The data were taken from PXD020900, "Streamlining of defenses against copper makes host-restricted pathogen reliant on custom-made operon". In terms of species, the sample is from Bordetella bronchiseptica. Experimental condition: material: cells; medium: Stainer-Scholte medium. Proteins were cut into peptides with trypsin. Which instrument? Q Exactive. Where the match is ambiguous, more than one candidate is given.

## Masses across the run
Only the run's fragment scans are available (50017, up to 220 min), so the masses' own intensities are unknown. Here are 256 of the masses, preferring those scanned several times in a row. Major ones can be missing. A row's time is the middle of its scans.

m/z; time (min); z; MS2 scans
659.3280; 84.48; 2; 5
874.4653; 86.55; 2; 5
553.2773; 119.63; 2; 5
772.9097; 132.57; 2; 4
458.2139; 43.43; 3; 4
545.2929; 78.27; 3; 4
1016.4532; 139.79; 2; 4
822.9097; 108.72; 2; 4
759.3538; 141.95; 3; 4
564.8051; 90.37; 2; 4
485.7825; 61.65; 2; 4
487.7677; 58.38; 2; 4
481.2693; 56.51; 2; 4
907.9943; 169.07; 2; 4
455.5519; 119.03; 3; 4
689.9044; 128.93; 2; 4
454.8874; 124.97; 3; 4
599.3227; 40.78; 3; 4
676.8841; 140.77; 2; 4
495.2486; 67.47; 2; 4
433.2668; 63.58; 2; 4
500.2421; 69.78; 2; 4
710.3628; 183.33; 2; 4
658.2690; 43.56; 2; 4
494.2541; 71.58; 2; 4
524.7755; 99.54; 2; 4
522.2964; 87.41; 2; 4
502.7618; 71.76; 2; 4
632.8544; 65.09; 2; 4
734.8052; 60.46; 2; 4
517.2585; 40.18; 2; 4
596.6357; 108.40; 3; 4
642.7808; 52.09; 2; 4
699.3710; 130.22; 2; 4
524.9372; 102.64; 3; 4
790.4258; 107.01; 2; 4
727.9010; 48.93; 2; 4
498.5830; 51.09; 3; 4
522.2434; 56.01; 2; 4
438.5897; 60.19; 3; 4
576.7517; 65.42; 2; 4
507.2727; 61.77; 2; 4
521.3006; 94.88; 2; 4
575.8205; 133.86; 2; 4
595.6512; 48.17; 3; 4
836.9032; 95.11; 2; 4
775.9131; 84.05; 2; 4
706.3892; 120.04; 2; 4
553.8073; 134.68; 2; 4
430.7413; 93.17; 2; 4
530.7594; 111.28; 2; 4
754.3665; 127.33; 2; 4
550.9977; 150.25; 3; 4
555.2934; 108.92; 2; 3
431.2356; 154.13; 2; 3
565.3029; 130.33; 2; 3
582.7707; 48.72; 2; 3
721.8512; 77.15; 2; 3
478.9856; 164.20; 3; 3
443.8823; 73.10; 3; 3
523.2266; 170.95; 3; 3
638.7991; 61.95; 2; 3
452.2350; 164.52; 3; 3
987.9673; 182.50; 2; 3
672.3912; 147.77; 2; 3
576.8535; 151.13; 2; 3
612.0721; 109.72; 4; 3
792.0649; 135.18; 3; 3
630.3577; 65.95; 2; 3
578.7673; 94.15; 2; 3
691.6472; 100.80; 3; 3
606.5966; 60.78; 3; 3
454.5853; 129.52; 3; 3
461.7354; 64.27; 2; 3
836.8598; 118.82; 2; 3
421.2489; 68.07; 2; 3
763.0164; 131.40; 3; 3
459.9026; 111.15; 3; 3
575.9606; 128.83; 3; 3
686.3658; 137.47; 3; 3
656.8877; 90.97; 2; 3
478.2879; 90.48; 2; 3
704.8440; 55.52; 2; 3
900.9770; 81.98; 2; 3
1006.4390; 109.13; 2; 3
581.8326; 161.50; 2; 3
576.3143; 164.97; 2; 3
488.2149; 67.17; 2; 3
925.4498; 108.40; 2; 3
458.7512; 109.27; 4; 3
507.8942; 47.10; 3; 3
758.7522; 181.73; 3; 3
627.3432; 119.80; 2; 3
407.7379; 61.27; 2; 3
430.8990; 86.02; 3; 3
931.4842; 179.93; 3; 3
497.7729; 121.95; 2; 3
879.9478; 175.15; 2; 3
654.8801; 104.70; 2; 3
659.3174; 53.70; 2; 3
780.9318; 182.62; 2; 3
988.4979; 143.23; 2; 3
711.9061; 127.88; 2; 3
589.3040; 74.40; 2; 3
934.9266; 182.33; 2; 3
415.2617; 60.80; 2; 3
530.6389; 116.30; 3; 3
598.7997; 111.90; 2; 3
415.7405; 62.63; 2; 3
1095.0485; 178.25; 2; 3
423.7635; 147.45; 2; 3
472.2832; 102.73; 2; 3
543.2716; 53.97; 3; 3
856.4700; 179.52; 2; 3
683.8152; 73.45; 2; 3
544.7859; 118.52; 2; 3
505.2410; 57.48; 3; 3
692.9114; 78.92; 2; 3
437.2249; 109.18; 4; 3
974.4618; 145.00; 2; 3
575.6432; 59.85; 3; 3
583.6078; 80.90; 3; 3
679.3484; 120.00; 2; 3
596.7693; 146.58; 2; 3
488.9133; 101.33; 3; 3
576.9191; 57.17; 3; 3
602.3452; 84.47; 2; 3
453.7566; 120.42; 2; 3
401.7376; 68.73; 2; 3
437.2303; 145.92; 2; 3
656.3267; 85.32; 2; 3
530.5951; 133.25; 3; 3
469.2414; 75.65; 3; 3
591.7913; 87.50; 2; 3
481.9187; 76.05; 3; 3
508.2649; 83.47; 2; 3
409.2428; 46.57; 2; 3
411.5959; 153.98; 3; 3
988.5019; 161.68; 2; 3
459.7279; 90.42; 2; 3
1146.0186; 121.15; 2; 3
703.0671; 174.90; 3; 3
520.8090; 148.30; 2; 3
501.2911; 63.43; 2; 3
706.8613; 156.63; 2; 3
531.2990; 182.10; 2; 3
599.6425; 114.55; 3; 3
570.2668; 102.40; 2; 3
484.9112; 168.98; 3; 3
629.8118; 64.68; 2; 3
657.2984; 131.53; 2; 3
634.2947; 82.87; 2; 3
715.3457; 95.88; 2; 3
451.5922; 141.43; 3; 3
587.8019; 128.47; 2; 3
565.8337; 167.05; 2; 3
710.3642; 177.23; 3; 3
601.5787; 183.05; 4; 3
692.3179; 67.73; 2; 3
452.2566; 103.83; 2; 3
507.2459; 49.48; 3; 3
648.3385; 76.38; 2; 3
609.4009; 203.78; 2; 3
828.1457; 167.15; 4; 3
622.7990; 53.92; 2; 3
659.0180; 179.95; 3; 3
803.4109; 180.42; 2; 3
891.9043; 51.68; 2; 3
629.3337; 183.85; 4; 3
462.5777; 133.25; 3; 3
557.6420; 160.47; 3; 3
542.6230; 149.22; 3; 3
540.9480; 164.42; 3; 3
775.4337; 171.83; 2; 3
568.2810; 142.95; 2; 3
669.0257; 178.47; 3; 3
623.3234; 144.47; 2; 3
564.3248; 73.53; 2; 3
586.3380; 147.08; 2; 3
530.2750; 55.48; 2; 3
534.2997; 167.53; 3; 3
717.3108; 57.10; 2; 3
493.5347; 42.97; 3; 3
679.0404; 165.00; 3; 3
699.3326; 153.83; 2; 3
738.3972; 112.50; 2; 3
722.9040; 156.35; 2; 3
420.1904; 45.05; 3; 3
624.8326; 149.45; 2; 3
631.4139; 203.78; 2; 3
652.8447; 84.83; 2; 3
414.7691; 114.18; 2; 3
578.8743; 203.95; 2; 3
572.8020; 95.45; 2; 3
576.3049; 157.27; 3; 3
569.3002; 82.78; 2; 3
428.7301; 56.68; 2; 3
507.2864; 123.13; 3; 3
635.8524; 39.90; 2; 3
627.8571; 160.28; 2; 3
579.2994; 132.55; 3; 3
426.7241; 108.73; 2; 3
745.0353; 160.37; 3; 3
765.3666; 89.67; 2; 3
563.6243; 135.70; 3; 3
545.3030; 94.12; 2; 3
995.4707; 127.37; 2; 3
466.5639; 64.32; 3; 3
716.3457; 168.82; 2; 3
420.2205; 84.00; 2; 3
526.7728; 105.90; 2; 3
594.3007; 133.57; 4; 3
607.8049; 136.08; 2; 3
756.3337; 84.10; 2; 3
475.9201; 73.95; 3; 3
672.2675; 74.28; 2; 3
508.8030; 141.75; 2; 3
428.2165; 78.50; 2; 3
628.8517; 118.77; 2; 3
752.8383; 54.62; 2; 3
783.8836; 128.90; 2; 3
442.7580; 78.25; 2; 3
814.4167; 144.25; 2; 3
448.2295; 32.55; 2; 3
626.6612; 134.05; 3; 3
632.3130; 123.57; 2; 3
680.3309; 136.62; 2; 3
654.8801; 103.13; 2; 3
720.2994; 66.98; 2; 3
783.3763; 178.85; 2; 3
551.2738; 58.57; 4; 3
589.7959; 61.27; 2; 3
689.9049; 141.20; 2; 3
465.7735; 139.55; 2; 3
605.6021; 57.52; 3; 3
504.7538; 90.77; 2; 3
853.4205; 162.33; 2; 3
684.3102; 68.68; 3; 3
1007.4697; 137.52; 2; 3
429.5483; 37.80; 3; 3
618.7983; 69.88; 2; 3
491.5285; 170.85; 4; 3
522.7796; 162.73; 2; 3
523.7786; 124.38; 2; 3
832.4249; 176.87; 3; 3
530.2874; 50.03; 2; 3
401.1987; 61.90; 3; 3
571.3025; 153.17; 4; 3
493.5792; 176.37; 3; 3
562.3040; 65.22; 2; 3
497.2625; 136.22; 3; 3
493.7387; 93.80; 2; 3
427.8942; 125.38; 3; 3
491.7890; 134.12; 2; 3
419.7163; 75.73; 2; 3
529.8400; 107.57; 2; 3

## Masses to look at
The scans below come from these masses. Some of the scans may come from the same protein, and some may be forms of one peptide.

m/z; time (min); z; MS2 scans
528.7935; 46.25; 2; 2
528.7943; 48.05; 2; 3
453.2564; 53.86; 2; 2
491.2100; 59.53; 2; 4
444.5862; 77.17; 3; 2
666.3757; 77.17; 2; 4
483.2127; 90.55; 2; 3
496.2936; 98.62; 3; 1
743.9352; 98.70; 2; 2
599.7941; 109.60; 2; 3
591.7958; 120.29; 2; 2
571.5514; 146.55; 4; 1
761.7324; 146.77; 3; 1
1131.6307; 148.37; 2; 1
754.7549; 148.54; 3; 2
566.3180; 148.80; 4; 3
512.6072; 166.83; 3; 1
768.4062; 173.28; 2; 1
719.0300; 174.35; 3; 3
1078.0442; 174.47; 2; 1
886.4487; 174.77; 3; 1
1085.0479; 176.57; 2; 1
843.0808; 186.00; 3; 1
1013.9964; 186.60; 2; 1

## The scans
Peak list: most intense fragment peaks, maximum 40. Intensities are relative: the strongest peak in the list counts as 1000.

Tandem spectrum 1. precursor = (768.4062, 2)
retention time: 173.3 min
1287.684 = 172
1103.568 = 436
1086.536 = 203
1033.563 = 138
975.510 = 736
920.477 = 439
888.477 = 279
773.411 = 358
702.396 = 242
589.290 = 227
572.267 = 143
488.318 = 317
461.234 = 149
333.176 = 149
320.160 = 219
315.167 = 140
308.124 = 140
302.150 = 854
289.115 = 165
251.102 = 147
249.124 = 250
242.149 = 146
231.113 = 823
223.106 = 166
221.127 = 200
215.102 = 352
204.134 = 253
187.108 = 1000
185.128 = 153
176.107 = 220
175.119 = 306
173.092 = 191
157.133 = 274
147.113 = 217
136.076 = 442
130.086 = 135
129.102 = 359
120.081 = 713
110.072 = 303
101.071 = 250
Top hit: FTALQSGEVDVLTR, 0.99
Source protein: General L-amino acid-binding periplasmic protein AapJ (aapJ_2, A0ABR4RI95)
Peak identities:
101.071: immonium Q
120.081: immonium F
157.133: internal-AL-CO
173.092: internal-TA
175.119: y1
185.128: internal-AL
221.127: a2
231.113: b2-H2O
242.149: internal-LQ
249.124: b2
302.150: b3-H2O
320.160: b3
488.318: y4
888.477: y8
975.510: y9
1086.536: y10-NH3
1103.568: y10
1287.684: y12
Likely co-fragmented peptide: DVSSNLFALQQEGK, charge 2, m/z 768.39; its peaks: y1 147.113, y2 204.134, b2 215.102, y3 333.176, y4 461.234, y5 589.290, y7 773.411, y8 920.477, y9 1033.563

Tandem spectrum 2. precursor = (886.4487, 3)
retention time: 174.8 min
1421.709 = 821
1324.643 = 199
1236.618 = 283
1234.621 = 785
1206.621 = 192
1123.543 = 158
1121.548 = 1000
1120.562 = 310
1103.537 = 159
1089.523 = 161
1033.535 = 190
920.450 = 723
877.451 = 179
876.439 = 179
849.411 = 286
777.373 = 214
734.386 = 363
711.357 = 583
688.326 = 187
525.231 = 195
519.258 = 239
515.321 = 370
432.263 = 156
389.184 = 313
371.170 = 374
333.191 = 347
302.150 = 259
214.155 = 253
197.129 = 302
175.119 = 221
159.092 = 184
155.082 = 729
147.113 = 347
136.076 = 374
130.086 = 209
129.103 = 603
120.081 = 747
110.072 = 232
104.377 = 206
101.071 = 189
Top hit: KGFVQC(+57.02)GVSTGIPGFSIADSKGEWK isolated at M+2, 0.99
Source protein: General L-amino acid-binding periplasmic protein AapJ (aapJ_2, A0ABR4RI95)
Peak identities:
101.071: immonium Q
120.081: immonium F
129.103: y1-H2O
130.086: y1-NH3
147.113: y1
155.082: internal-PG
159.092: immonium W
302.150: internal-PGF
333.191: b3
389.184: b7 2+
432.263: b4
519.258: y4
711.357: y13 2+
734.386: y6
777.373: b7
849.411: y7
876.439: b8
920.450: y8
1033.535: y9
1103.537: b11-H2O
1120.562: y10
1121.548: b11
1234.621: b12
1324.643: y12
1421.709: y13

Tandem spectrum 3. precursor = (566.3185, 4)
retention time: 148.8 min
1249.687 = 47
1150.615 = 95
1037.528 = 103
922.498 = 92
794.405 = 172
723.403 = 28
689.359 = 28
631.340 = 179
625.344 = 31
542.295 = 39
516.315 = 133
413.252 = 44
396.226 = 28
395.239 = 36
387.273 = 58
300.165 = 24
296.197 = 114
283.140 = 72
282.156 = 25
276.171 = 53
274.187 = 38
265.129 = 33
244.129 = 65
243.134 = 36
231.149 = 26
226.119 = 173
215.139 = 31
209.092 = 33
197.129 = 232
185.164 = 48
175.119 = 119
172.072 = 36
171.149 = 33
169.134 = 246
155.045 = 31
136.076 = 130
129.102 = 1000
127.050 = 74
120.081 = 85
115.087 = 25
Top hit: GNKIEFKPVVIDKYDEIVR, 0.99
Source protein: General L-amino acid-binding periplasmic protein AapJ (aapJ_2, A0ABR4RI95)
Peak identities:
120.081: immonium F
136.076: immonium Y
155.045: b2-NH3
169.134: internal-PV-CO
172.072: b2
175.119: y1
197.129: internal-PV
215.139: internal-IE-CO
243.134: internal-IE
244.129: internal-DK
274.187: y2
276.171: internal-FK
282.156: b3-H2O
283.140: b3-NH3
296.197: internal-PVV
300.165: b3
387.273: y3
395.239: b4-H2O
396.226: b4-NH3
413.252: b4
516.315: y4
542.295: b5
625.344: y10 2+
631.340: y5
689.359: b6
723.403: y12 2+
794.405: y6
922.498: y7
1037.528: y8
1150.615: y9
1249.687: y10

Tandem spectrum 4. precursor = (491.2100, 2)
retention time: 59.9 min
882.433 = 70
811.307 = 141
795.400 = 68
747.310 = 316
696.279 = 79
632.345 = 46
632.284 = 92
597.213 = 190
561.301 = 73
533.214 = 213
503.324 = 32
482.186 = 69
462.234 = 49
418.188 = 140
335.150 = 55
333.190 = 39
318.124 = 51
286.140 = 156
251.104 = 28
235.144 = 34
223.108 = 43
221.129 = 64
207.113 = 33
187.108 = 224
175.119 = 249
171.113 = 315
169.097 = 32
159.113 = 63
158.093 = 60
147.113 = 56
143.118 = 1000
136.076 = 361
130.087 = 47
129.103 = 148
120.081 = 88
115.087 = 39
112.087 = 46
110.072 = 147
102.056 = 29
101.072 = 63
Top hit: GLDVDM(+15.99)C(+57.02)R, 0.99
Source protein: General L-amino acid-binding periplasmic protein AapJ (aapJ_2, A0ABR4RI95)
Peak identities:
112.087: immonium R-NH3
143.118: a2
158.093: y1-NH3
171.113: b2
175.119: y1
286.140: b3
318.124: y2-NH3
335.150: y2
418.188: y3-CH4SO
482.186: y3
533.214: y4-CH4SO
597.213: y4
632.284: y5-CH4SO
696.279: y5
747.310: y6-CH4SO
811.307: y6

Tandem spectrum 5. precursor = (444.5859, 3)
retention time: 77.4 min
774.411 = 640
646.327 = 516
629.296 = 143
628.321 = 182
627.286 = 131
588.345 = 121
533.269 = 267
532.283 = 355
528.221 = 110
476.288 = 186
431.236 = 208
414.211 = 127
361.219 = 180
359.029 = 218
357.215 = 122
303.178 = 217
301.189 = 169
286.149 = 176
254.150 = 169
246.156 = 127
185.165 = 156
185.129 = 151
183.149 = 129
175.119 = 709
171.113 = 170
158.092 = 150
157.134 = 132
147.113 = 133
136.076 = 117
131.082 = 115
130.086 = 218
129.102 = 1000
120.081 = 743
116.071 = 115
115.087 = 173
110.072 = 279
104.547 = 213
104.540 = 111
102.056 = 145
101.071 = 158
Top hit: FKVTPLNTQQR, 0.98
Source protein: General L-amino acid-binding periplasmic protein AapJ (aapJ_2, A0ABR4RI95)
Peak identities:
101.071: immonium Q
120.081: immonium F
158.092: y1-NH3
175.119: y1
286.149: y2-NH3
303.178: y2
414.211: y3-NH3
431.236: y3
476.288: b4
532.283: y4
628.321: y5-H2O
629.296: y5-NH3
646.327: y5

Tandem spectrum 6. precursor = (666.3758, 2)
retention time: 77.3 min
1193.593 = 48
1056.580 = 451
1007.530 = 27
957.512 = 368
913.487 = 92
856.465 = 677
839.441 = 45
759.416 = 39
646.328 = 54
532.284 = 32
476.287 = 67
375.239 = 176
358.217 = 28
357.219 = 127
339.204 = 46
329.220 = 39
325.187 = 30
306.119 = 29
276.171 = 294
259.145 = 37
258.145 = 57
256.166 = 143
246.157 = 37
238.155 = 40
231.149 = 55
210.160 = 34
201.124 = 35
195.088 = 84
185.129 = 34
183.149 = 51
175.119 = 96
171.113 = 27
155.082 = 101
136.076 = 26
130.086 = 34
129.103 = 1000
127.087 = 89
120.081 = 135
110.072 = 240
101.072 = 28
The same neutral mass as scan 5, in a different charge state and at about the same time. Shared peaks include that scan's b4, y1, y4 and y5.
Top hit: FKVTPLNTQQR, 0.99
Source protein: General L-amino acid-binding periplasmic protein AapJ (aapJ_2, A0ABR4RI95)
Peak identities:
101.072: immonium Q
120.081: immonium F
175.119: y1
201.124: internal-VT
259.145: b2-NH3
276.171: b2
325.187: internal-PLN
329.220: internal-KVT
358.217: b3-NH3
375.239: b3
476.287: b4
532.284: y4
646.328: y5
759.416: y6
839.441: y7-NH3
856.465: y7
957.512: y8
1056.580: y9

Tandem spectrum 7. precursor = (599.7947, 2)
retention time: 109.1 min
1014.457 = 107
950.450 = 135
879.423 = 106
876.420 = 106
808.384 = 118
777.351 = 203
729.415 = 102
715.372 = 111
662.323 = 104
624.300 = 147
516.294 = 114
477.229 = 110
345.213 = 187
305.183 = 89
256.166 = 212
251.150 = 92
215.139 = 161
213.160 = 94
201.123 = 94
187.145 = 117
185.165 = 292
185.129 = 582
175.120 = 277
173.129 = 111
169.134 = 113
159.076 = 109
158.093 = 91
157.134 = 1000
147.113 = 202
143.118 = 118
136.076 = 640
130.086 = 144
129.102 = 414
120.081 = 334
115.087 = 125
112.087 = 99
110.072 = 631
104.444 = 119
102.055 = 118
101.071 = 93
Top hit: AIAATM(+15.99)FGDASK, 0.99
Source protein: General L-amino acid-binding periplasmic protein AapJ (aapJ_2, A0ABR4RI95)
Peak identities:
120.081: immonium F
129.102: y1-H2O
130.086: y1-NH3
147.113: y1
157.134: a2
185.129: b2
256.166: b3
305.183: y3
477.229: y5
624.300: y6
808.384: y8-CH4SO
879.423: y9-CH4SO
1014.457: y10

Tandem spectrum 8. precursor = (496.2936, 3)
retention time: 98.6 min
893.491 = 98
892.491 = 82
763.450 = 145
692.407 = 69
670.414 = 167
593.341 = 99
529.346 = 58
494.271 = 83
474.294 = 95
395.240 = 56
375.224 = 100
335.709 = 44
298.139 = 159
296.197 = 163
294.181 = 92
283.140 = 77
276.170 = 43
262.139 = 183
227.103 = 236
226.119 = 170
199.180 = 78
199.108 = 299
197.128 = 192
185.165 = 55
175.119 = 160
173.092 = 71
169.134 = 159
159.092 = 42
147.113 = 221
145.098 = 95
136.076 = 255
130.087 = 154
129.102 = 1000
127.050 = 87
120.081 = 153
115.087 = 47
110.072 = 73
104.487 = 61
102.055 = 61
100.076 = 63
Compared with scan 3, the neutral mass is about 775.39 Da lighter. Shifted by that mass, divided by the ion's charge: scan 3's y7 to 147.113 (y1 here), y8 to 262.139 (y2 here), y9 to 375.224 (y3 here), y10 to 474.294 (y4 here), y12 2+ to 335.709 (y6 2+ here).
Top hit: GNKIEFKPVVIDK, 0.90
Source protein: General L-amino acid-binding periplasmic protein AapJ (aapJ_2, A0ABR4RI95)
Peak identities:
102.055: immonium E
120.081: immonium F
129.102: y1-H2O
130.087: y1-NH3
147.113: y1
262.139: y2
283.140: b3-NH3
296.197: internal-PVV
335.709: y6 2+
375.224: y3
395.240: b4-H2O
474.294: y4
670.414: y6

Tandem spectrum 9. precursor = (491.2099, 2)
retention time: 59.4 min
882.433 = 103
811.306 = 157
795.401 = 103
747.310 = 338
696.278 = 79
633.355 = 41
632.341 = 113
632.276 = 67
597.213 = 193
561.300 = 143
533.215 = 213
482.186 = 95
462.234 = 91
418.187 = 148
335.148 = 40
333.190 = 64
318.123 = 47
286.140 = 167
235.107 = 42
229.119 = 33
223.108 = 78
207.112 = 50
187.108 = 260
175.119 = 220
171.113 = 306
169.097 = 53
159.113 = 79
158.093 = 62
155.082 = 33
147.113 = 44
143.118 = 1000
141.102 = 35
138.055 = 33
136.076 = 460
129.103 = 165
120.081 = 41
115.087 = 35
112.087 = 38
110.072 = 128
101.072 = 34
Same precursor as scan 4. Shared peaks include scan 4's b2, b3, y1, y2, y3, y4, y5 and y6.
Top hit: GLDVDM(+15.99)C(+57.02)R, 0.99
Source protein: General L-amino acid-binding periplasmic protein AapJ (aapJ_2, A0ABR4RI95)
Peak identities:
112.087: immonium R-NH3
143.118: a2
158.093: y1-NH3
171.113: b2
175.119: y1
229.119: internal-LD
286.140: b3
318.123: y2-NH3
335.148: y2
418.187: y3-CH4SO
482.186: y3
533.215: y4-CH4SO
597.213: y4
696.278: y5
747.310: y6-CH4SO
811.306: y6

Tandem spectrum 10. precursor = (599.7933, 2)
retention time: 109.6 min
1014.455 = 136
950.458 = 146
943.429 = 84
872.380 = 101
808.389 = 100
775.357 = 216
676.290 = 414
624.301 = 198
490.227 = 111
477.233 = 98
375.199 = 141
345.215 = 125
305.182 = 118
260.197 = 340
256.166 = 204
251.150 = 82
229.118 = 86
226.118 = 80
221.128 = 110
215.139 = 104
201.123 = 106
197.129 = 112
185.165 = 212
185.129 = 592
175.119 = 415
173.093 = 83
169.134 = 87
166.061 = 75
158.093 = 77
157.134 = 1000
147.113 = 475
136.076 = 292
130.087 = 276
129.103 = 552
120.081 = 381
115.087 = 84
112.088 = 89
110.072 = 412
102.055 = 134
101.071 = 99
Same precursor as scan 7. Recurring here: scan 7's b2, b3, y1, y3, y5, y6 and y10.
Top hit: AIAATM(+15.99)FGDASK, 0.99
Source protein: General L-amino acid-binding periplasmic protein AapJ (aapJ_2, A0ABR4RI95)
Peak identities:
120.081: immonium F
129.103: y1-H2O
130.087: y1-NH3
147.113: y1
157.134: a2
173.093: internal-AT
185.129: b2
256.166: b3
305.182: y3
477.233: y5
624.301: y6
808.389: y8-CH4SO
872.380: y8
943.429: y9
950.458: y10-CH4SO
1014.455: y10

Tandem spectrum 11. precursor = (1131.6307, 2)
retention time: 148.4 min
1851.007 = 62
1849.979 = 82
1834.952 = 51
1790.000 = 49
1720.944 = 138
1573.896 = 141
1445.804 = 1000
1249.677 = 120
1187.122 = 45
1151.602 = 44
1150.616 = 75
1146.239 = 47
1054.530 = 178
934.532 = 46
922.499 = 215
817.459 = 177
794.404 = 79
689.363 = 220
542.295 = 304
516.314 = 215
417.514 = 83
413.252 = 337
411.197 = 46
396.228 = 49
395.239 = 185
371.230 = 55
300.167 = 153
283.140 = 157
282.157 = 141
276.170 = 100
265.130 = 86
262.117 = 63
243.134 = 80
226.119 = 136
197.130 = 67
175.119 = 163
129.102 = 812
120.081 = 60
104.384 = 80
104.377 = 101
Same neutral mass as scan 3, in a different charge state and at about the same time. Recurring here: that scan's b5, b6, y1, y4, y6, y7, y9 and y10.
Top hit: GNKIEFKPVVIDKYDEIVR, 0.99
Source protein: General L-amino acid-binding periplasmic protein AapJ (aapJ_2, A0ABR4RI95)
Peak identities:
120.081: immonium F
175.119: y1
197.130: internal-PV
243.134: internal-IE
276.170: internal-FK
282.157: b3-H2O
283.140: b3-NH3
300.167: b3
371.230: internal-KIE
395.239: b4-H2O
396.228: b4-NH3
413.252: b4
516.314: y4
542.295: b5
689.363: b6
794.404: y6
817.459: b7
922.499: y7
1150.616: y9
1249.677: y10
1445.804: y12
1573.896: y13

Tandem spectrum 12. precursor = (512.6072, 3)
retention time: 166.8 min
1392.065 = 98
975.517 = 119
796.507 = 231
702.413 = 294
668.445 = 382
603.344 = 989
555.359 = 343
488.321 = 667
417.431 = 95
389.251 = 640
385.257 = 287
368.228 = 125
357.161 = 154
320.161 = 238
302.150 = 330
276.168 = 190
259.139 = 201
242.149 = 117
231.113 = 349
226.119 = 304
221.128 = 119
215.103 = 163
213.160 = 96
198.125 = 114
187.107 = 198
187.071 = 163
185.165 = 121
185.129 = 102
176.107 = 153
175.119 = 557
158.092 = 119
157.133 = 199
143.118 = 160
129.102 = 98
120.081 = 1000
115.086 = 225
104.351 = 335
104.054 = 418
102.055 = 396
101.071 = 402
Same neutral mass as scan 1, at another charge, but 6 min earlier. Shared peaks include scan 1's b3, y1, y4 and y9.
Top hit: FTALQSGEVDVLTR, 0.99
Source protein: General L-amino acid-binding periplasmic protein AapJ (aapJ_2, A0ABR4RI95)
Peak identities:
101.071: immonium Q
102.055: immonium E
120.081: immonium F
157.133: internal-AL-CO
158.092: y1-NH3
175.119: y1
185.129: internal-AL
185.165: internal-VL-CO
187.071: internal-GE
187.107: internal-VD-CO
213.160: internal-VL
215.103: internal-VD
221.128: a2
231.113: b2-H2O
242.149: internal-LQ
259.139: y2-NH3
276.168: y2
302.150: b3-H2O
320.161: b3
389.251: y3
488.321: y4
603.344: y5
702.413: y6
975.517: y9
Likely co-fragmented peptide: MPQLGIPLR, charge 2, m/z 512.80; its peaks: b3 357.161, y3 385.257, y5 555.359, y6 668.445, y7 796.507

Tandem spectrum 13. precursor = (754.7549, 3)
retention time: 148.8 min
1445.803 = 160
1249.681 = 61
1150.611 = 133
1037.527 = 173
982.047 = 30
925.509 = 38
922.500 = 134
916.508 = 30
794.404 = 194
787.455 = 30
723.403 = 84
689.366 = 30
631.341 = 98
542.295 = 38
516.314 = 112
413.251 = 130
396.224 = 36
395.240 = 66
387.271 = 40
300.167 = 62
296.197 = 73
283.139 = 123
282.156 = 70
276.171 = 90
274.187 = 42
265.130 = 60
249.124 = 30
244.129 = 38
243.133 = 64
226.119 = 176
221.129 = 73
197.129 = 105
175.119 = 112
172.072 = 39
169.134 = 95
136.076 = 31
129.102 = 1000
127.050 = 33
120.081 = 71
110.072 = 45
The same neutral mass as scan 3, in a different charge state and at about the same time. Recurring here: that scan's y4, y5, y6, y7, y8, y9, y10 and y12 2+.
Top hit: GNKIEFKPVVIDKYDEIVR, 0.99
Source protein: General L-amino acid-binding periplasmic protein AapJ (aapJ_2, A0ABR4RI95)
Peak identities:
120.081: immonium F
136.076: immonium Y
169.134: internal-PV-CO
172.072: b2
175.119: y1
197.129: internal-PV
243.133: internal-IE
244.129: internal-DK
274.187: y2
276.171: internal-FK
282.156: b3-H2O
283.139: b3-NH3
296.197: internal-PVV
300.167: b3
387.271: y3
395.240: b4-H2O
396.224: b4-NH3
413.251: b4
516.314: y4
542.295: b5
631.341: y5
689.366: b6
723.403: y12 2+
787.455: y13 2+
794.404: y6
916.508: y15-H2O 2+
922.500: y7
925.509: y15 2+
982.047: y16 2+
1037.527: y8
1150.611: y9
1249.681: y10
1445.803: y12

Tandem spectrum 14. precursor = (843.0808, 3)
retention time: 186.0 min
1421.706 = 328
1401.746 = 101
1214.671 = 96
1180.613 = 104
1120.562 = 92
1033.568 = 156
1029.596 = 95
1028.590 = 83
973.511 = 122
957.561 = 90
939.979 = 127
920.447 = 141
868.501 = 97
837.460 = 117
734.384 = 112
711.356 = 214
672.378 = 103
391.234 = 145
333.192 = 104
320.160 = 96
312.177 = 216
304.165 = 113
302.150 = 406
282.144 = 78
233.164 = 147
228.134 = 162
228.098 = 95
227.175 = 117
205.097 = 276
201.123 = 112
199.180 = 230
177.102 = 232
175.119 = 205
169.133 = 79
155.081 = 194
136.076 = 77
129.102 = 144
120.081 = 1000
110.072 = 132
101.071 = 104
Top hit: GFVQC(+57.02)GVSTGIPGFSIADSKGEWK, 0.90
Source protein: General L-amino acid-binding periplasmic protein AapJ (aapJ_2, A0ABR4RI95)
Peak identities:
101.071: immonium Q
120.081: immonium F
129.102: y1-H2O
155.081: internal-PG
177.102: a2
201.123: internal-SI
205.097: b2
228.134: internal-VQ
302.150: internal-PGF
304.165: b3
333.192: y2
711.356: y13 2+
734.384: y6
920.447: y8
939.979: y18 2+
1120.562: y10
1421.706: y13

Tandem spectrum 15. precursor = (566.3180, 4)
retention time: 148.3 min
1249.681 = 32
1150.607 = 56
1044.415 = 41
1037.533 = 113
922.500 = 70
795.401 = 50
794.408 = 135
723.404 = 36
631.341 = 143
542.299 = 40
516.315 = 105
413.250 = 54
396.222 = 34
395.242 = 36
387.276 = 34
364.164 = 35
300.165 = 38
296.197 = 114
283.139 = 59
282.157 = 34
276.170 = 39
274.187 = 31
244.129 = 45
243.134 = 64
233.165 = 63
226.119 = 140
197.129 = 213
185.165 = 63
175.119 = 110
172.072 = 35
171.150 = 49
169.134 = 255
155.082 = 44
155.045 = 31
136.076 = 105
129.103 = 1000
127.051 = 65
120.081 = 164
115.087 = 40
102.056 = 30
Same neutral mass as scan 13, at another charge. Shared peaks include scan 13's y4, y5, y6, y7, y8, y9, y10 and y12 2+.
Top hit: GNKIEFKPVVIDKYDEIVR, 0.99
Source protein: General L-amino acid-binding periplasmic protein AapJ (aapJ_2, A0ABR4RI95)
Peak identities:
102.056: immonium E
120.081: immonium F
136.076: immonium Y
155.045: b2-NH3
172.072: b2
175.119: y1
274.187: y2
282.157: b3-H2O
283.139: b3-NH3
296.197: internal-PVV
300.165: b3
387.276: y3
395.242: b4-H2O
396.222: b4-NH3
413.250: b4
516.315: y4
542.299: b5
631.341: y5
723.404: y12 2+
794.408: y6
922.500: y7
1037.533: y8
1150.607: y9
1249.681: y10

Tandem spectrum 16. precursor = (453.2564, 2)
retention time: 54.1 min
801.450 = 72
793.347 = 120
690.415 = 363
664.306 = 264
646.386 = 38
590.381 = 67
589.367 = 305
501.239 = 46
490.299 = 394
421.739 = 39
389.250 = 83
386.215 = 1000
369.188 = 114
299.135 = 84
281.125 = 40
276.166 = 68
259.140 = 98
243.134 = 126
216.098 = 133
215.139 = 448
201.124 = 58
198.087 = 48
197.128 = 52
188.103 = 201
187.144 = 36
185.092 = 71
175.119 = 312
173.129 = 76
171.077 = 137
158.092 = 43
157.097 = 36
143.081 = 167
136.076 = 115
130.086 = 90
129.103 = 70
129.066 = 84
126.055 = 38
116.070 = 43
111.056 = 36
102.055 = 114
Top hit: NTTVTLTR, 0.99
Source protein: General L-amino acid-binding periplasmic protein AapJ (aapJ_2, A0ABR4RI95)
Peak identities:
158.092: y1-NH3
175.119: y1
188.103: a2
198.087: b2-H2O
216.098: b2
259.140: y2-NH3
276.166: y2
299.135: b3-H2O
389.250: y3
490.299: y4
589.367: y5
690.415: y6
Likely co-fragmented peptide: LEYDPNR, charge 2, m/z 453.72; its peaks: b2 243.134, y3 386.215, y4 501.239, y5 664.306, y6 793.347

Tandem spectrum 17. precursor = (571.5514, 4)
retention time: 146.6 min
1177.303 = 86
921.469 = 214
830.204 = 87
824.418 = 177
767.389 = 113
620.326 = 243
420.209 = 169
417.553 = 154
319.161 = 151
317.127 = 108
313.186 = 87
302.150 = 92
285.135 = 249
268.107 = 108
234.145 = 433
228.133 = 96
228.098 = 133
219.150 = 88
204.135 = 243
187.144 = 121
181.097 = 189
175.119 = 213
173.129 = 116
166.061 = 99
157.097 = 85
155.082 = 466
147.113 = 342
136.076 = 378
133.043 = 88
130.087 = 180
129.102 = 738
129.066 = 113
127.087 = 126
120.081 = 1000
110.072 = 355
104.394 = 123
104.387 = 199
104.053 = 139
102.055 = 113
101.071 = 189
Top hit: KKGFVQC(+57.02)GVSTGIPGFSIADSK, 0.90
Source protein: General L-amino acid-binding periplasmic protein AapJ (aapJ_2, A0ABR4RI95)
Peak identities:
101.071: immonium Q
120.081: immonium F
127.087: internal-PG-CO
129.102: b2 2+
130.087: y1-NH3
133.043: immonium C(cam)
147.113: y1
155.082: internal-PG
157.097: internal-GV
228.133: internal-VQ
234.145: y2
302.150: y6-NH3 2+
317.127: internal-C(+57.02)GV
420.209: y4
620.326: y6
767.389: y7
824.418: y8
921.469: y9

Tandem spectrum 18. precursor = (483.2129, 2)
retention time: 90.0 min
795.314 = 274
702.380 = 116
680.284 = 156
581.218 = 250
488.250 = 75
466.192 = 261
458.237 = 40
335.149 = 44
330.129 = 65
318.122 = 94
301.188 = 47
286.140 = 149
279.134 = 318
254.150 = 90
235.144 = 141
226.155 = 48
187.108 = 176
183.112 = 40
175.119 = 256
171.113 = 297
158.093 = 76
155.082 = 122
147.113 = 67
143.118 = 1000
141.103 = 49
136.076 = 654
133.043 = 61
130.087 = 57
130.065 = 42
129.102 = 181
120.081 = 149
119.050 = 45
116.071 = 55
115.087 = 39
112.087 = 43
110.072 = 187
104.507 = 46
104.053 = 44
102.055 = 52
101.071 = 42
Compared with scan 9, the neutral mass is about 15.99 Da lighter. Recurring here: scan 9's b2, b3, y1 and y2. Shifted by that mass: scan 9's y3 to 466.192, y4 to 581.218, y5 to 680.284, y6 to 795.314.
Top hit: GLDVDMC(+57.02)R, 0.99
Source protein: General L-amino acid-binding periplasmic protein AapJ (aapJ_2, A0ABR4RI95)
Peak identities:
104.053: immonium M
112.087: immonium R-NH3
133.043: immonium C(cam)
143.118: a2
158.093: y1-NH3
171.113: b2
175.119: y1
286.140: b3
318.122: y2-NH3
330.129: internal-DVD
335.149: y2
466.192: y3
581.218: y4
680.284: y5
795.314: y6

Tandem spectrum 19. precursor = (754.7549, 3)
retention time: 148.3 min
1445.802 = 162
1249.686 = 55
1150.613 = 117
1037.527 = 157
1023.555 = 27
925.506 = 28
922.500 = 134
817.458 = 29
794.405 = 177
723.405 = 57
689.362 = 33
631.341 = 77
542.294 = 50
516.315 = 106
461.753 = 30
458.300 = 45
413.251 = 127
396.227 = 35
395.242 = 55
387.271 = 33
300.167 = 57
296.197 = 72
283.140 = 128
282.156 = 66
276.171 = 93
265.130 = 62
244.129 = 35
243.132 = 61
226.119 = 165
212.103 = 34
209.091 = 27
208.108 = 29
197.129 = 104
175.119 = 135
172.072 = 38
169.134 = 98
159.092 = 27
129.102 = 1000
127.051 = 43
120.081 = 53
The same precursor as scan 13. Recurring here: that scan's y6, y7, y8, y9, y10, y12, y12 2+ and y15 2+.
Top hit: GNKIEFKPVVIDKYDEIVR, 0.99
Source protein: General L-amino acid-binding periplasmic protein AapJ (aapJ_2, A0ABR4RI95)
Peak identities:
120.081: immonium F
169.134: internal-PV-CO
172.072: b2
175.119: y1
197.129: internal-PV
243.132: internal-IE
244.129: internal-DK
276.171: internal-FK
282.156: b3-H2O
283.140: b3-NH3
296.197: internal-PVV
300.167: b3
387.271: y3
395.242: b4-H2O
396.227: b4-NH3
413.251: b4
461.753: y7 2+
516.315: y4
542.294: b5
631.341: y5
689.362: b6
723.405: y12 2+
794.405: y6
817.458: b7
922.500: y7
925.506: y15 2+
1037.527: y8
1150.613: y9
1249.686: y10
1445.802: y12

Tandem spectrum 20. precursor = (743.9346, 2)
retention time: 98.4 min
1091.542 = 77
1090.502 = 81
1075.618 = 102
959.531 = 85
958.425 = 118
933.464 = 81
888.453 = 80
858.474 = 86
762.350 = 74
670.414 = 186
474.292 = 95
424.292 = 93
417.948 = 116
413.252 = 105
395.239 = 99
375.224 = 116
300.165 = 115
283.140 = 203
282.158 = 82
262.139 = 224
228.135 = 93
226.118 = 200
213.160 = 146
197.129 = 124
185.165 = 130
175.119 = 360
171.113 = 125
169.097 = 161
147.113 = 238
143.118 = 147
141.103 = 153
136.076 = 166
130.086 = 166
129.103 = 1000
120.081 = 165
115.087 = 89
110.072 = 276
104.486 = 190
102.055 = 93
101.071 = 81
The same neutral mass as scan 8, at another charge and at about the same time. The peaks in common include that scan's y1, y2, y3, y4 and y6.
Top hit: GNKIEFKPVVIDK, 0.99
Source protein: General L-amino acid-binding periplasmic protein AapJ (aapJ_2, A0ABR4RI95)
Peak identities:
102.055: immonium E
120.081: immonium F
129.103: y1-H2O
130.086: y1-NH3
147.113: y1
262.139: y2
282.158: b3-H2O
283.140: b3-NH3
300.165: b3
375.224: y3
395.239: b4-H2O
413.252: b4
424.292: internal-KPVV
474.292: y4
670.414: y6

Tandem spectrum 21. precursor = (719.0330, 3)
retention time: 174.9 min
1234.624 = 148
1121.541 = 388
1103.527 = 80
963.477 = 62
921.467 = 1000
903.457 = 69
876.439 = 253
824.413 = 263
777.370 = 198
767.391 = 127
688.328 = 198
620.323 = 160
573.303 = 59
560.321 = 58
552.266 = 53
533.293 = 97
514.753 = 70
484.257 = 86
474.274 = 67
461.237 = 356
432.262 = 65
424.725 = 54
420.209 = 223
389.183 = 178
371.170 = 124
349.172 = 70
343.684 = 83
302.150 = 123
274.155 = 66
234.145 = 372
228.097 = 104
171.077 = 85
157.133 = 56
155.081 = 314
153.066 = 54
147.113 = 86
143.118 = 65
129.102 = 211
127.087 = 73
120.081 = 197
Compared with scan 17, this peptide measures about 128.10 Da lighter. Recurring here: that scan's y1, y2, y4, y6, y7, y8 and y9.
Top hit: KGFVQC(+57.02)GVSTGIPGFSIADSK, 0.99
Source protein: General L-amino acid-binding periplasmic protein AapJ (aapJ_2, A0ABR4RI95)
Peak identities:
120.081: immonium F
127.087: internal-PG-CO
129.102: y1-H2O
147.113: y1
155.081: internal-PG
234.145: y2
302.150: y6-NH3 2+
349.172: y3
389.183: internal-PGFS
420.209: y4
432.262: b4
461.237: y9 2+
533.293: y5
552.266: b11-H2O 2+
560.321: b5
573.303: internal-PGFSIA
620.323: y6
767.391: y7
777.370: b7
824.413: y8
876.439: b8
903.457: y9-H2O
921.467: y9
963.477: b9
1103.527: b11-H2O
1121.541: b11
1234.624: b12

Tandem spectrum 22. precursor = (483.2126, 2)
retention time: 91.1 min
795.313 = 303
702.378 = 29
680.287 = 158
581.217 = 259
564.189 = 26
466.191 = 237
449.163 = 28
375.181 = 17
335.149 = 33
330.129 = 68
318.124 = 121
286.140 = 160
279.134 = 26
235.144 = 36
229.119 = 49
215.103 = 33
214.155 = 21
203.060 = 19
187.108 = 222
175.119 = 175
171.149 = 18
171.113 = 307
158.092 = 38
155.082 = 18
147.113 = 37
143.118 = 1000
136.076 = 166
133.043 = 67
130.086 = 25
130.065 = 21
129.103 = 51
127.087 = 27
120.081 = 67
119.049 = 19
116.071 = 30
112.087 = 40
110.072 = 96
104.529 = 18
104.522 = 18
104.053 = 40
The same precursor as scan 18. Shared peaks include scan 18's b2, b3, y1, y2, y3, y4, y5 and y6.
Top hit: GLDVDMC(+57.02)R, 0.99
Source protein: General L-amino acid-binding periplasmic protein AapJ (aapJ_2, A0ABR4RI95)
Peak identities:
104.053: immonium M
112.087: immonium R-NH3
133.043: immonium C(cam)
143.118: a2
158.092: y1-NH3
171.113: b2
175.119: y1
187.108: internal-DV-CO
215.103: internal-DV
229.119: internal-LD
286.140: b3
318.124: y2-NH3
330.129: internal-DVD
335.149: y2
449.163: y3-NH3
466.191: y3
564.189: y4-NH3
581.217: y4
680.287: y5
795.313: y6

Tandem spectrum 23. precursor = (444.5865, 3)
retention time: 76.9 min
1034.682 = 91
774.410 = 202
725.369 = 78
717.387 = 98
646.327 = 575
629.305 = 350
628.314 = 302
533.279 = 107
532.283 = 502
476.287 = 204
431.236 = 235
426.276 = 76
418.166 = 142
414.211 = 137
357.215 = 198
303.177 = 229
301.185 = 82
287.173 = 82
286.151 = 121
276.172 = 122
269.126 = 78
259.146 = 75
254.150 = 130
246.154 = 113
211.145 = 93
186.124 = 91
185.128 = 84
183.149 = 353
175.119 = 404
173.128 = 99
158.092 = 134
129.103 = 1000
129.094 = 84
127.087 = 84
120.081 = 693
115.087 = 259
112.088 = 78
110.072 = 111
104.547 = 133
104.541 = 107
Same neutral mass as scan 6, at another charge and at about the same time. Shared peaks include scan 6's b2, b4, y1, y4 and y5.
Top hit: FKVTPLNTQQR, 0.98
Source protein: General L-amino acid-binding periplasmic protein AapJ (aapJ_2, A0ABR4RI95)
Peak identities:
112.088: immonium R-NH3
120.081: immonium F
158.092: y1-NH3
175.119: y1
183.149: internal-PL-CO
211.145: internal-PL
259.146: b2-NH3
276.172: b2
286.151: y2-NH3
287.173: b5 2+
303.177: y2
414.211: y3-NH3
431.236: y3
476.287: b4
532.283: y4
628.314: y5-H2O
629.305: y5-NH3
646.327: y5

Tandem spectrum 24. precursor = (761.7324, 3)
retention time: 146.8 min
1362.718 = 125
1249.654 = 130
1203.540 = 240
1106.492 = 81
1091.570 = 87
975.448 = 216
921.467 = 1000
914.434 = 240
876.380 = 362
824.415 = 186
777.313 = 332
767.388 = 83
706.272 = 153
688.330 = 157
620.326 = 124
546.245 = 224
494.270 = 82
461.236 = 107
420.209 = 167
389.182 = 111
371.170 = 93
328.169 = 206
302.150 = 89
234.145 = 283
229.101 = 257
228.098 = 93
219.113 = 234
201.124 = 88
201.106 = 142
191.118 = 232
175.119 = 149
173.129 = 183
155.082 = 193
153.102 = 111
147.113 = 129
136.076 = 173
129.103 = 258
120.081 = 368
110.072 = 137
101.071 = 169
Same neutral mass as scan 17, in a different charge state and at about the same time. Shared peaks include scan 17's b2 2+, y1, y2, y4, y6, y7, y8 and y9.
Top hit: KKGFVQC(+57.02)GVSTGIPGFSIADSK, 0.90
Source protein: General L-amino acid-binding periplasmic protein AapJ (aapJ_2, A0ABR4RI95)
Peak identities:
101.071: immonium Q
120.081: immonium F
129.103: b2 2+
147.113: y1
155.082: internal-PG
173.129: internal-SI-CO
201.124: internal-SI
234.145: y2
302.150: y6-NH3 2+
389.182: internal-PGFS
420.209: y4
461.236: y9 2+
620.326: y6
767.388: y7
824.415: y8
921.467: y9
1091.570: b10
1362.718: b13

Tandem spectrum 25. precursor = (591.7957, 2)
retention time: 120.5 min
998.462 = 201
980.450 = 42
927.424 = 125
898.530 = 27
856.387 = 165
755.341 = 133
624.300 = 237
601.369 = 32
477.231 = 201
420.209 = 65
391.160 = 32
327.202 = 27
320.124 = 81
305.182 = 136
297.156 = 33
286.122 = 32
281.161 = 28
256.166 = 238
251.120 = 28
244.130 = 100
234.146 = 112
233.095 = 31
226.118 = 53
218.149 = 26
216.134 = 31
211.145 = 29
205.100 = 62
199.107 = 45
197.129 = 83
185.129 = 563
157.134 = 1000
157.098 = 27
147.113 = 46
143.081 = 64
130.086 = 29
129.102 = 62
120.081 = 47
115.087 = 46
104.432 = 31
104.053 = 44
Relative to scan 10, this peptide measures about 16.00 Da lighter. Recurring here: scan 10's b2, b3, y1, y3, y5 and y6. Shifted by that mass: that scan's y8 to 856.387, y9 to 927.424, y10 to 998.462.
Top hit: AIAATMFGDASK, 0.99
Source protein: General L-amino acid-binding periplasmic protein AapJ (aapJ_2, A0ABR4RI95)
Peak identities:
104.053: immonium M
115.087: internal-AA-CO
120.081: immonium F
129.102: y1-H2O
130.086: y1-NH3
143.081: internal-AA
147.113: y1
157.134: a2
185.129: b2
205.100: internal-TM-CO
216.134: y2-H2O
226.118: internal-AAT-H2O
233.095: internal-TM
234.146: y2
244.130: internal-AAT
256.166: b3
305.182: y3
320.124: internal-FGD
327.202: b4
391.160: internal-FGDA
420.209: y4
477.231: y5
624.300: y6
755.341: y7
856.387: y8
927.424: y9
980.450: y10-H2O
998.462: y10

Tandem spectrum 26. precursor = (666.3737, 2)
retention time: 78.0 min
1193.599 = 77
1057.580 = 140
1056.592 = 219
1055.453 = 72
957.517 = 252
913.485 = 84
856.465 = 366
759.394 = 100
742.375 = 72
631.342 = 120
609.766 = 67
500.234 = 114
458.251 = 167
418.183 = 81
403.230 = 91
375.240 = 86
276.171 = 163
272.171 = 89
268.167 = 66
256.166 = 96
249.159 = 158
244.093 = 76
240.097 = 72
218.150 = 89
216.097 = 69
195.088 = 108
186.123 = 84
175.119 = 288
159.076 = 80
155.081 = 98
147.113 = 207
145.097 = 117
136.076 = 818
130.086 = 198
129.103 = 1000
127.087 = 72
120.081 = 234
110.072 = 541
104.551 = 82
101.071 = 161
The same precursor as scan 6. Recurring here: scan 6's b2, b3, y1, y7, y8 and y9.
Top hit: FKVTPLNTQQR, 0.90
Source protein: General L-amino acid-binding periplasmic protein AapJ (aapJ_2, A0ABR4RI95)
Peak identities:
101.071: immonium Q
120.081: immonium F
175.119: y1
276.171: b2
375.240: b3
856.465: y7
957.517: y8
1056.592: y9

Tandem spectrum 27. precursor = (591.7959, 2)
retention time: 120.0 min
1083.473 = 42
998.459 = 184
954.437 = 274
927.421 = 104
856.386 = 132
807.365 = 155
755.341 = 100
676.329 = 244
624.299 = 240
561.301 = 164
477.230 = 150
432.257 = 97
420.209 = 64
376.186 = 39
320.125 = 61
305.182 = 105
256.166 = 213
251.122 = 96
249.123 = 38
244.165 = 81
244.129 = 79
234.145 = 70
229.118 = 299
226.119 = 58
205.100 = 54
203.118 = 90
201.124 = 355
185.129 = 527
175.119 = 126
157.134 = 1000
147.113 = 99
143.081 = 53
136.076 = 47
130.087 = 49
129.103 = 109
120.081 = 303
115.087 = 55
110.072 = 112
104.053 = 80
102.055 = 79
Same precursor as scan 25. Shared peaks include scan 25's y3, y4, y5, y6, y7, y8, y9 and y10.
Top hit: AIAATMFGDASK, 0.99
Source protein: General L-amino acid-binding periplasmic protein AapJ (aapJ_2, A0ABR4RI95)
Peak identities:
104.053: immonium M
115.087: internal-AA-CO
120.081: immonium F
129.103: y1-H2O
130.087: y1-NH3
143.081: internal-AA
147.113: y1
157.134: a2
185.129: b2
226.119: internal-AAT-H2O
234.145: y2
244.129: internal-AAT
256.166: b3
305.182: y3
320.125: internal-FGD
420.209: y4
477.230: y5
624.299: y6
755.341: y7
856.386: y8
927.421: y9
998.459: y10

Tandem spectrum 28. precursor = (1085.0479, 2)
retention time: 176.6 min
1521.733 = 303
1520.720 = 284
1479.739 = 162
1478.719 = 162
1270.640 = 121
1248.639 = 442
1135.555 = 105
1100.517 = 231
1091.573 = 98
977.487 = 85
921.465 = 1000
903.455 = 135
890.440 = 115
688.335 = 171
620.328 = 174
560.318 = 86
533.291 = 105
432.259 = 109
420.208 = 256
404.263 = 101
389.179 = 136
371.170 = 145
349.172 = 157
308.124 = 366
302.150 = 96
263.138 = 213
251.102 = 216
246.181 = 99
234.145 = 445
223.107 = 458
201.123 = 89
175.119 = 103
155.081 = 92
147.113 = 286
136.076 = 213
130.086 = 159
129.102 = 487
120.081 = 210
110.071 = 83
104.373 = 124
Against scan 21, the neutral mass is about 14.00 Da heavier. The peaks in common include that scan's b5, y1, y2, y3, y4, y5, y6 and y9. Shifted by that mass: scan 21's b9 to 977.487, b11 to 1135.555, b12 to 1248.639.
Top hit: KGFVQC(+71.04)GVSTGIPGFSIADSK, 0.70
Source protein: General L-amino acid-binding periplasmic protein AapJ (aapJ_2, A0ABR4RI95), if the peptide is right
Peak identities:
120.081: immonium F
129.102: y1-H2O
130.086: y1-NH3
147.113: y1
155.081: internal-PG
201.123: internal-SI
234.145: y2
302.150: internal-PGF
349.172: y3
389.179: internal-PGFS
404.263: a4
420.208: y4
432.259: b4
533.291: y5
560.318: b5
620.328: y6
903.455: y9-H2O
921.465: y9
977.487: b9
1091.573: y11
1135.555: b11
1248.639: b12

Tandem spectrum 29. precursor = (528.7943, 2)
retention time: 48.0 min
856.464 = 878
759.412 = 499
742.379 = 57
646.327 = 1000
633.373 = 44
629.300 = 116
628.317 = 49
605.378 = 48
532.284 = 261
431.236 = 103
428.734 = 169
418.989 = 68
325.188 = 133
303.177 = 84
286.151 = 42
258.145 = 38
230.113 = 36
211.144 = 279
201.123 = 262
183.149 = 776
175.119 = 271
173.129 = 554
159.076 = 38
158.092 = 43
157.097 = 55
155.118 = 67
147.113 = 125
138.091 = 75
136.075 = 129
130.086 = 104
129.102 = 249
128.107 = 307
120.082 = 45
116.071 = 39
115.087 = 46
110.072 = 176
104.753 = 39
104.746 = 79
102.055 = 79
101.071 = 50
Against scan 5, the neutral mass is about 275.16 Da lighter. Recurring here: that scan's y1, y2, y3, y4 and y5. Moved by the same mass: that scan's b4 to 201.123 (b2 here).
Top hit: VTPLNTQQR, 0.99
Source protein: General L-amino acid-binding periplasmic protein AapJ (aapJ_2, A0ABR4RI95)
Peak identities:
101.071: immonium Q
158.092: y1-NH3
173.129: a2
175.119: y1
183.149: internal-PL-CO
201.123: b2
211.144: internal-PL
230.113: internal-TQ
286.151: y2-NH3
303.177: y2
325.188: internal-PLN
428.734: y7 2+
431.236: y3
532.284: y4
628.317: y5-H2O
629.300: y5-NH3
646.327: y5
742.379: y6-NH3
759.412: y6
856.464: y7

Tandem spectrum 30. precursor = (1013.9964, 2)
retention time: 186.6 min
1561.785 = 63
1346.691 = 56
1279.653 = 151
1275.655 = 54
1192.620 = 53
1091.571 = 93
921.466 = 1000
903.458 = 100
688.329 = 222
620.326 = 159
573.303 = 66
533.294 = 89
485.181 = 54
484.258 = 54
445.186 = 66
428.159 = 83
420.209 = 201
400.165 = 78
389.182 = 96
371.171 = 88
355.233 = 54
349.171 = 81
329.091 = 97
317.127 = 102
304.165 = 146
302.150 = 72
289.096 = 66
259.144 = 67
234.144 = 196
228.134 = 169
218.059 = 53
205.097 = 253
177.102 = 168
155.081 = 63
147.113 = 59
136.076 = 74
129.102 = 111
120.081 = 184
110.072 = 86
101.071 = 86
Relative to scan 21, the neutral mass is about 128.10 Da lighter. Shared peaks include that scan's y1, y2, y3, y4, y5, y6 and y9. Moved by the same mass: that scan's b4 to 304.165 (b3 here).
Top hit: GFVQC(+57.02)GVSTGIPGFSIADSK, 0.99
Source protein: General L-amino acid-binding periplasmic protein AapJ (aapJ_2, A0ABR4RI95)
Peak identities:
101.071: immonium Q
120.081: immonium F
129.102: y1-H2O
147.113: y1
155.081: internal-PG
177.102: a2
205.097: b2
218.059: internal-C(+57.02)G
228.134: internal-VQ
234.144: y2
289.096: internal-QC(+57.02)
302.150: internal-PGF
304.165: b3
317.127: internal-C(+57.02)GV
349.171: y3
389.182: internal-PGFS
420.209: y4
445.186: internal-VQC(+57.02)G
533.294: y5
573.303: internal-PGFSIA
620.326: y6
903.458: y9-H2O
921.466: y9
1091.571: y11
1192.620: y12
1279.653: y13

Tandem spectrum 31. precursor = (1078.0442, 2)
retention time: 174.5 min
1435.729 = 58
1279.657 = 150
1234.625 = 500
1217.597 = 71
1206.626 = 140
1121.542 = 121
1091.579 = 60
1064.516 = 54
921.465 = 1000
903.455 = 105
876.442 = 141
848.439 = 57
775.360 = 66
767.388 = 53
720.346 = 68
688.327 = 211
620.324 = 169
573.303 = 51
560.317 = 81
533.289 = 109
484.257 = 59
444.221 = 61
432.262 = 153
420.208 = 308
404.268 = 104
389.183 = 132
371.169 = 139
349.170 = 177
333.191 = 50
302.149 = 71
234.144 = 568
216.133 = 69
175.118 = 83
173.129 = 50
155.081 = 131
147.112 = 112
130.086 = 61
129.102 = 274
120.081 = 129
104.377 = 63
Same neutral mass as scan 21, in a different charge state and at about the same time. Recurring here: scan 21's y1, y2, y3, y4, y5, y6, y7 and y9.
Top hit: KGFVQC(+57.02)GVSTGIPGFSIADSK, 0.99
Source protein: General L-amino acid-binding periplasmic protein AapJ (aapJ_2, A0ABR4RI95)
Peak identities:
120.081: immonium F
129.102: y1-H2O
130.086: y1-NH3
147.112: y1
155.081: internal-PG
216.133: y2-H2O
234.144: y2
302.149: internal-PGF
333.191: b3
349.170: y3
389.183: internal-PGFS
404.268: a4
420.208: y4
432.262: b4
533.289: y5
560.317: b5
573.303: internal-PGFSIA
620.324: y6
720.346: b6
767.388: y7
848.439: a8
876.442: b8
903.455: y9-H2O
921.465: y9
1064.516: b10
1091.579: y11
1121.542: b11
1206.626: a12
1217.597: b12-NH3
1234.625: b12
1279.657: y13
1435.729: y15

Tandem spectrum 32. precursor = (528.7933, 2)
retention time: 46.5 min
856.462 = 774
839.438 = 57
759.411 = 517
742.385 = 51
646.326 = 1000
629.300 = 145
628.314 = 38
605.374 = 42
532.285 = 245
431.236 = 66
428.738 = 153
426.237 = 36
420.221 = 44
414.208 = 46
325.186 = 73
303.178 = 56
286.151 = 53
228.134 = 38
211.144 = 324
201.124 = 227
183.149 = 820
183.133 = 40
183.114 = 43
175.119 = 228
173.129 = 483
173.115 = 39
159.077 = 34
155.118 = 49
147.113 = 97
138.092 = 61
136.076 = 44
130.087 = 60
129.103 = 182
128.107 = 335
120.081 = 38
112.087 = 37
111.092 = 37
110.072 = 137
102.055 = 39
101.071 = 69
The same precursor as scan 29, but 2 min earlier. The peaks in common include that scan's y1, y2, y3, y4, y5, y6, y7 and y7 2+.
Top hit: VTPLNTQQR, 0.99
Source protein: General L-amino acid-binding periplasmic protein AapJ (aapJ_2, A0ABR4RI95)
Peak identities:
101.071: immonium Q
112.087: immonium R-NH3
173.129: a2
175.119: y1
183.114: b2-H2O
183.149: internal-PL-CO
201.124: b2
211.144: internal-PL
228.134: internal-LN
286.151: y2-NH3
303.178: y2
325.186: internal-PLN
414.208: y3-NH3
420.221: y7-NH3 2+
426.237: internal-TPLN
428.738: y7 2+
431.236: y3
532.285: y4
628.314: y5-H2O
629.300: y5-NH3
646.326: y5
742.385: y6-NH3
759.411: y6
839.438: y7-NH3
856.462: y7

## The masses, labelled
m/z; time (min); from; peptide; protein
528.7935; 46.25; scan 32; VTPLNTQQR; General L-amino acid-binding periplasmic protein AapJ (A0ABR4RI95)
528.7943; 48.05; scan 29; VTPLNTQQR; General L-amino acid-binding periplasmic protein AapJ (A0ABR4RI95)
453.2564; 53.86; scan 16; NTTVTLTR; General L-amino acid-binding periplasmic protein AapJ (A0ABR4RI95)
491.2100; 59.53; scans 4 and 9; GLDVDM(+15.99)C(+57.02)R; General L-amino acid-binding periplasmic protein AapJ (A0ABR4RI95)
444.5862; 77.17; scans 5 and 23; FKVTPLNTQQR; General L-amino acid-binding periplasmic protein AapJ (A0ABR4RI95)
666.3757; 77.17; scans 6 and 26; FKVTPLNTQQR; General L-amino acid-binding periplasmic protein AapJ (A0ABR4RI95)
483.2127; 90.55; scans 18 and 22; GLDVDMC(+57.02)R; General L-amino acid-binding periplasmic protein AapJ (A0ABR4RI95)
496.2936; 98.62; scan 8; GNKIEFKPVVIDK; General L-amino acid-binding periplasmic protein AapJ (A0ABR4RI95)
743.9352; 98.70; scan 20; GNKIEFKPVVIDK; General L-amino acid-binding periplasmic protein AapJ (A0ABR4RI95)
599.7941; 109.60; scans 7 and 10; AIAATM(+15.99)FGDASK; General L-amino acid-binding periplasmic protein AapJ (A0ABR4RI95)
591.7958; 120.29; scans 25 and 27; AIAATMFGDASK; General L-amino acid-binding periplasmic protein AapJ (A0ABR4RI95)
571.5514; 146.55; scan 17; KKGFVQC(+57.02)GVSTGIPGFSIADSK; General L-amino acid-binding periplasmic protein AapJ (A0ABR4RI95)
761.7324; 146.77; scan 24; KKGFVQC(+57.02)GVSTGIPGFSIADSK; General L-amino acid-binding periplasmic protein AapJ (A0ABR4RI95)
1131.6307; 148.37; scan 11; GNKIEFKPVVIDKYDEIVR; General L-amino acid-binding periplasmic protein AapJ (A0ABR4RI95)
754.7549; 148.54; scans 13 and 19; GNKIEFKPVVIDKYDEIVR; General L-amino acid-binding periplasmic protein AapJ (A0ABR4RI95)
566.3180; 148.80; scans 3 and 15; GNKIEFKPVVIDKYDEIVR; General L-amino acid-binding periplasmic protein AapJ (A0ABR4RI95)
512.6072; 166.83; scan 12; FTALQSGEVDVLTR; General L-amino acid-binding periplasmic protein AapJ (A0ABR4RI95)
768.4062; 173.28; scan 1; FTALQSGEVDVLTR; General L-amino acid-binding periplasmic protein AapJ (A0ABR4RI95)
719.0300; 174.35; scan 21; KGFVQC(+57.02)GVSTGIPGFSIADSK; General L-amino acid-binding periplasmic protein AapJ (A0ABR4RI95)
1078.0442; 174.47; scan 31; KGFVQC(+57.02)GVSTGIPGFSIADSK; General L-amino acid-binding periplasmic protein AapJ (A0ABR4RI95)
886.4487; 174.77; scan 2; KGFVQC(+57.02)GVSTGIPGFSIADSKGEWK isolated at M+2; General L-amino acid-binding periplasmic protein AapJ (A0ABR4RI95)
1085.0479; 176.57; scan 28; KGFVQC(+71.04)GVSTGIPGFSIADSK (uncertain); General L-amino acid-binding periplasmic protein AapJ (A0ABR4RI95), if the peptide is right
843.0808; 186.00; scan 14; GFVQC(+57.02)GVSTGIPGFSIADSKGEWK; General L-amino acid-binding periplasmic protein AapJ (A0ABR4RI95)
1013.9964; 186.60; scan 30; GFVQC(+57.02)GVSTGIPGFSIADSK; General L-amino acid-binding periplasmic protein AapJ (A0ABR4RI95)

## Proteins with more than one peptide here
- Scans 1, 2, 3, 4, 5, 6, 7, 8, 9, 10, 11, 12, 13, 14, 15, 16, 17, 18, 19, 20, 21, 22, 23, 24, 25, 26, 27, 29, 30, 31 and 32: 13 peptides of General L-amino acid-binding periplasmic protein AapJ (aapJ_2, A0ABR4RI95). These scans cover residues 31-109 and 165-183 of its 338 residues. Scan 28 may belong here too.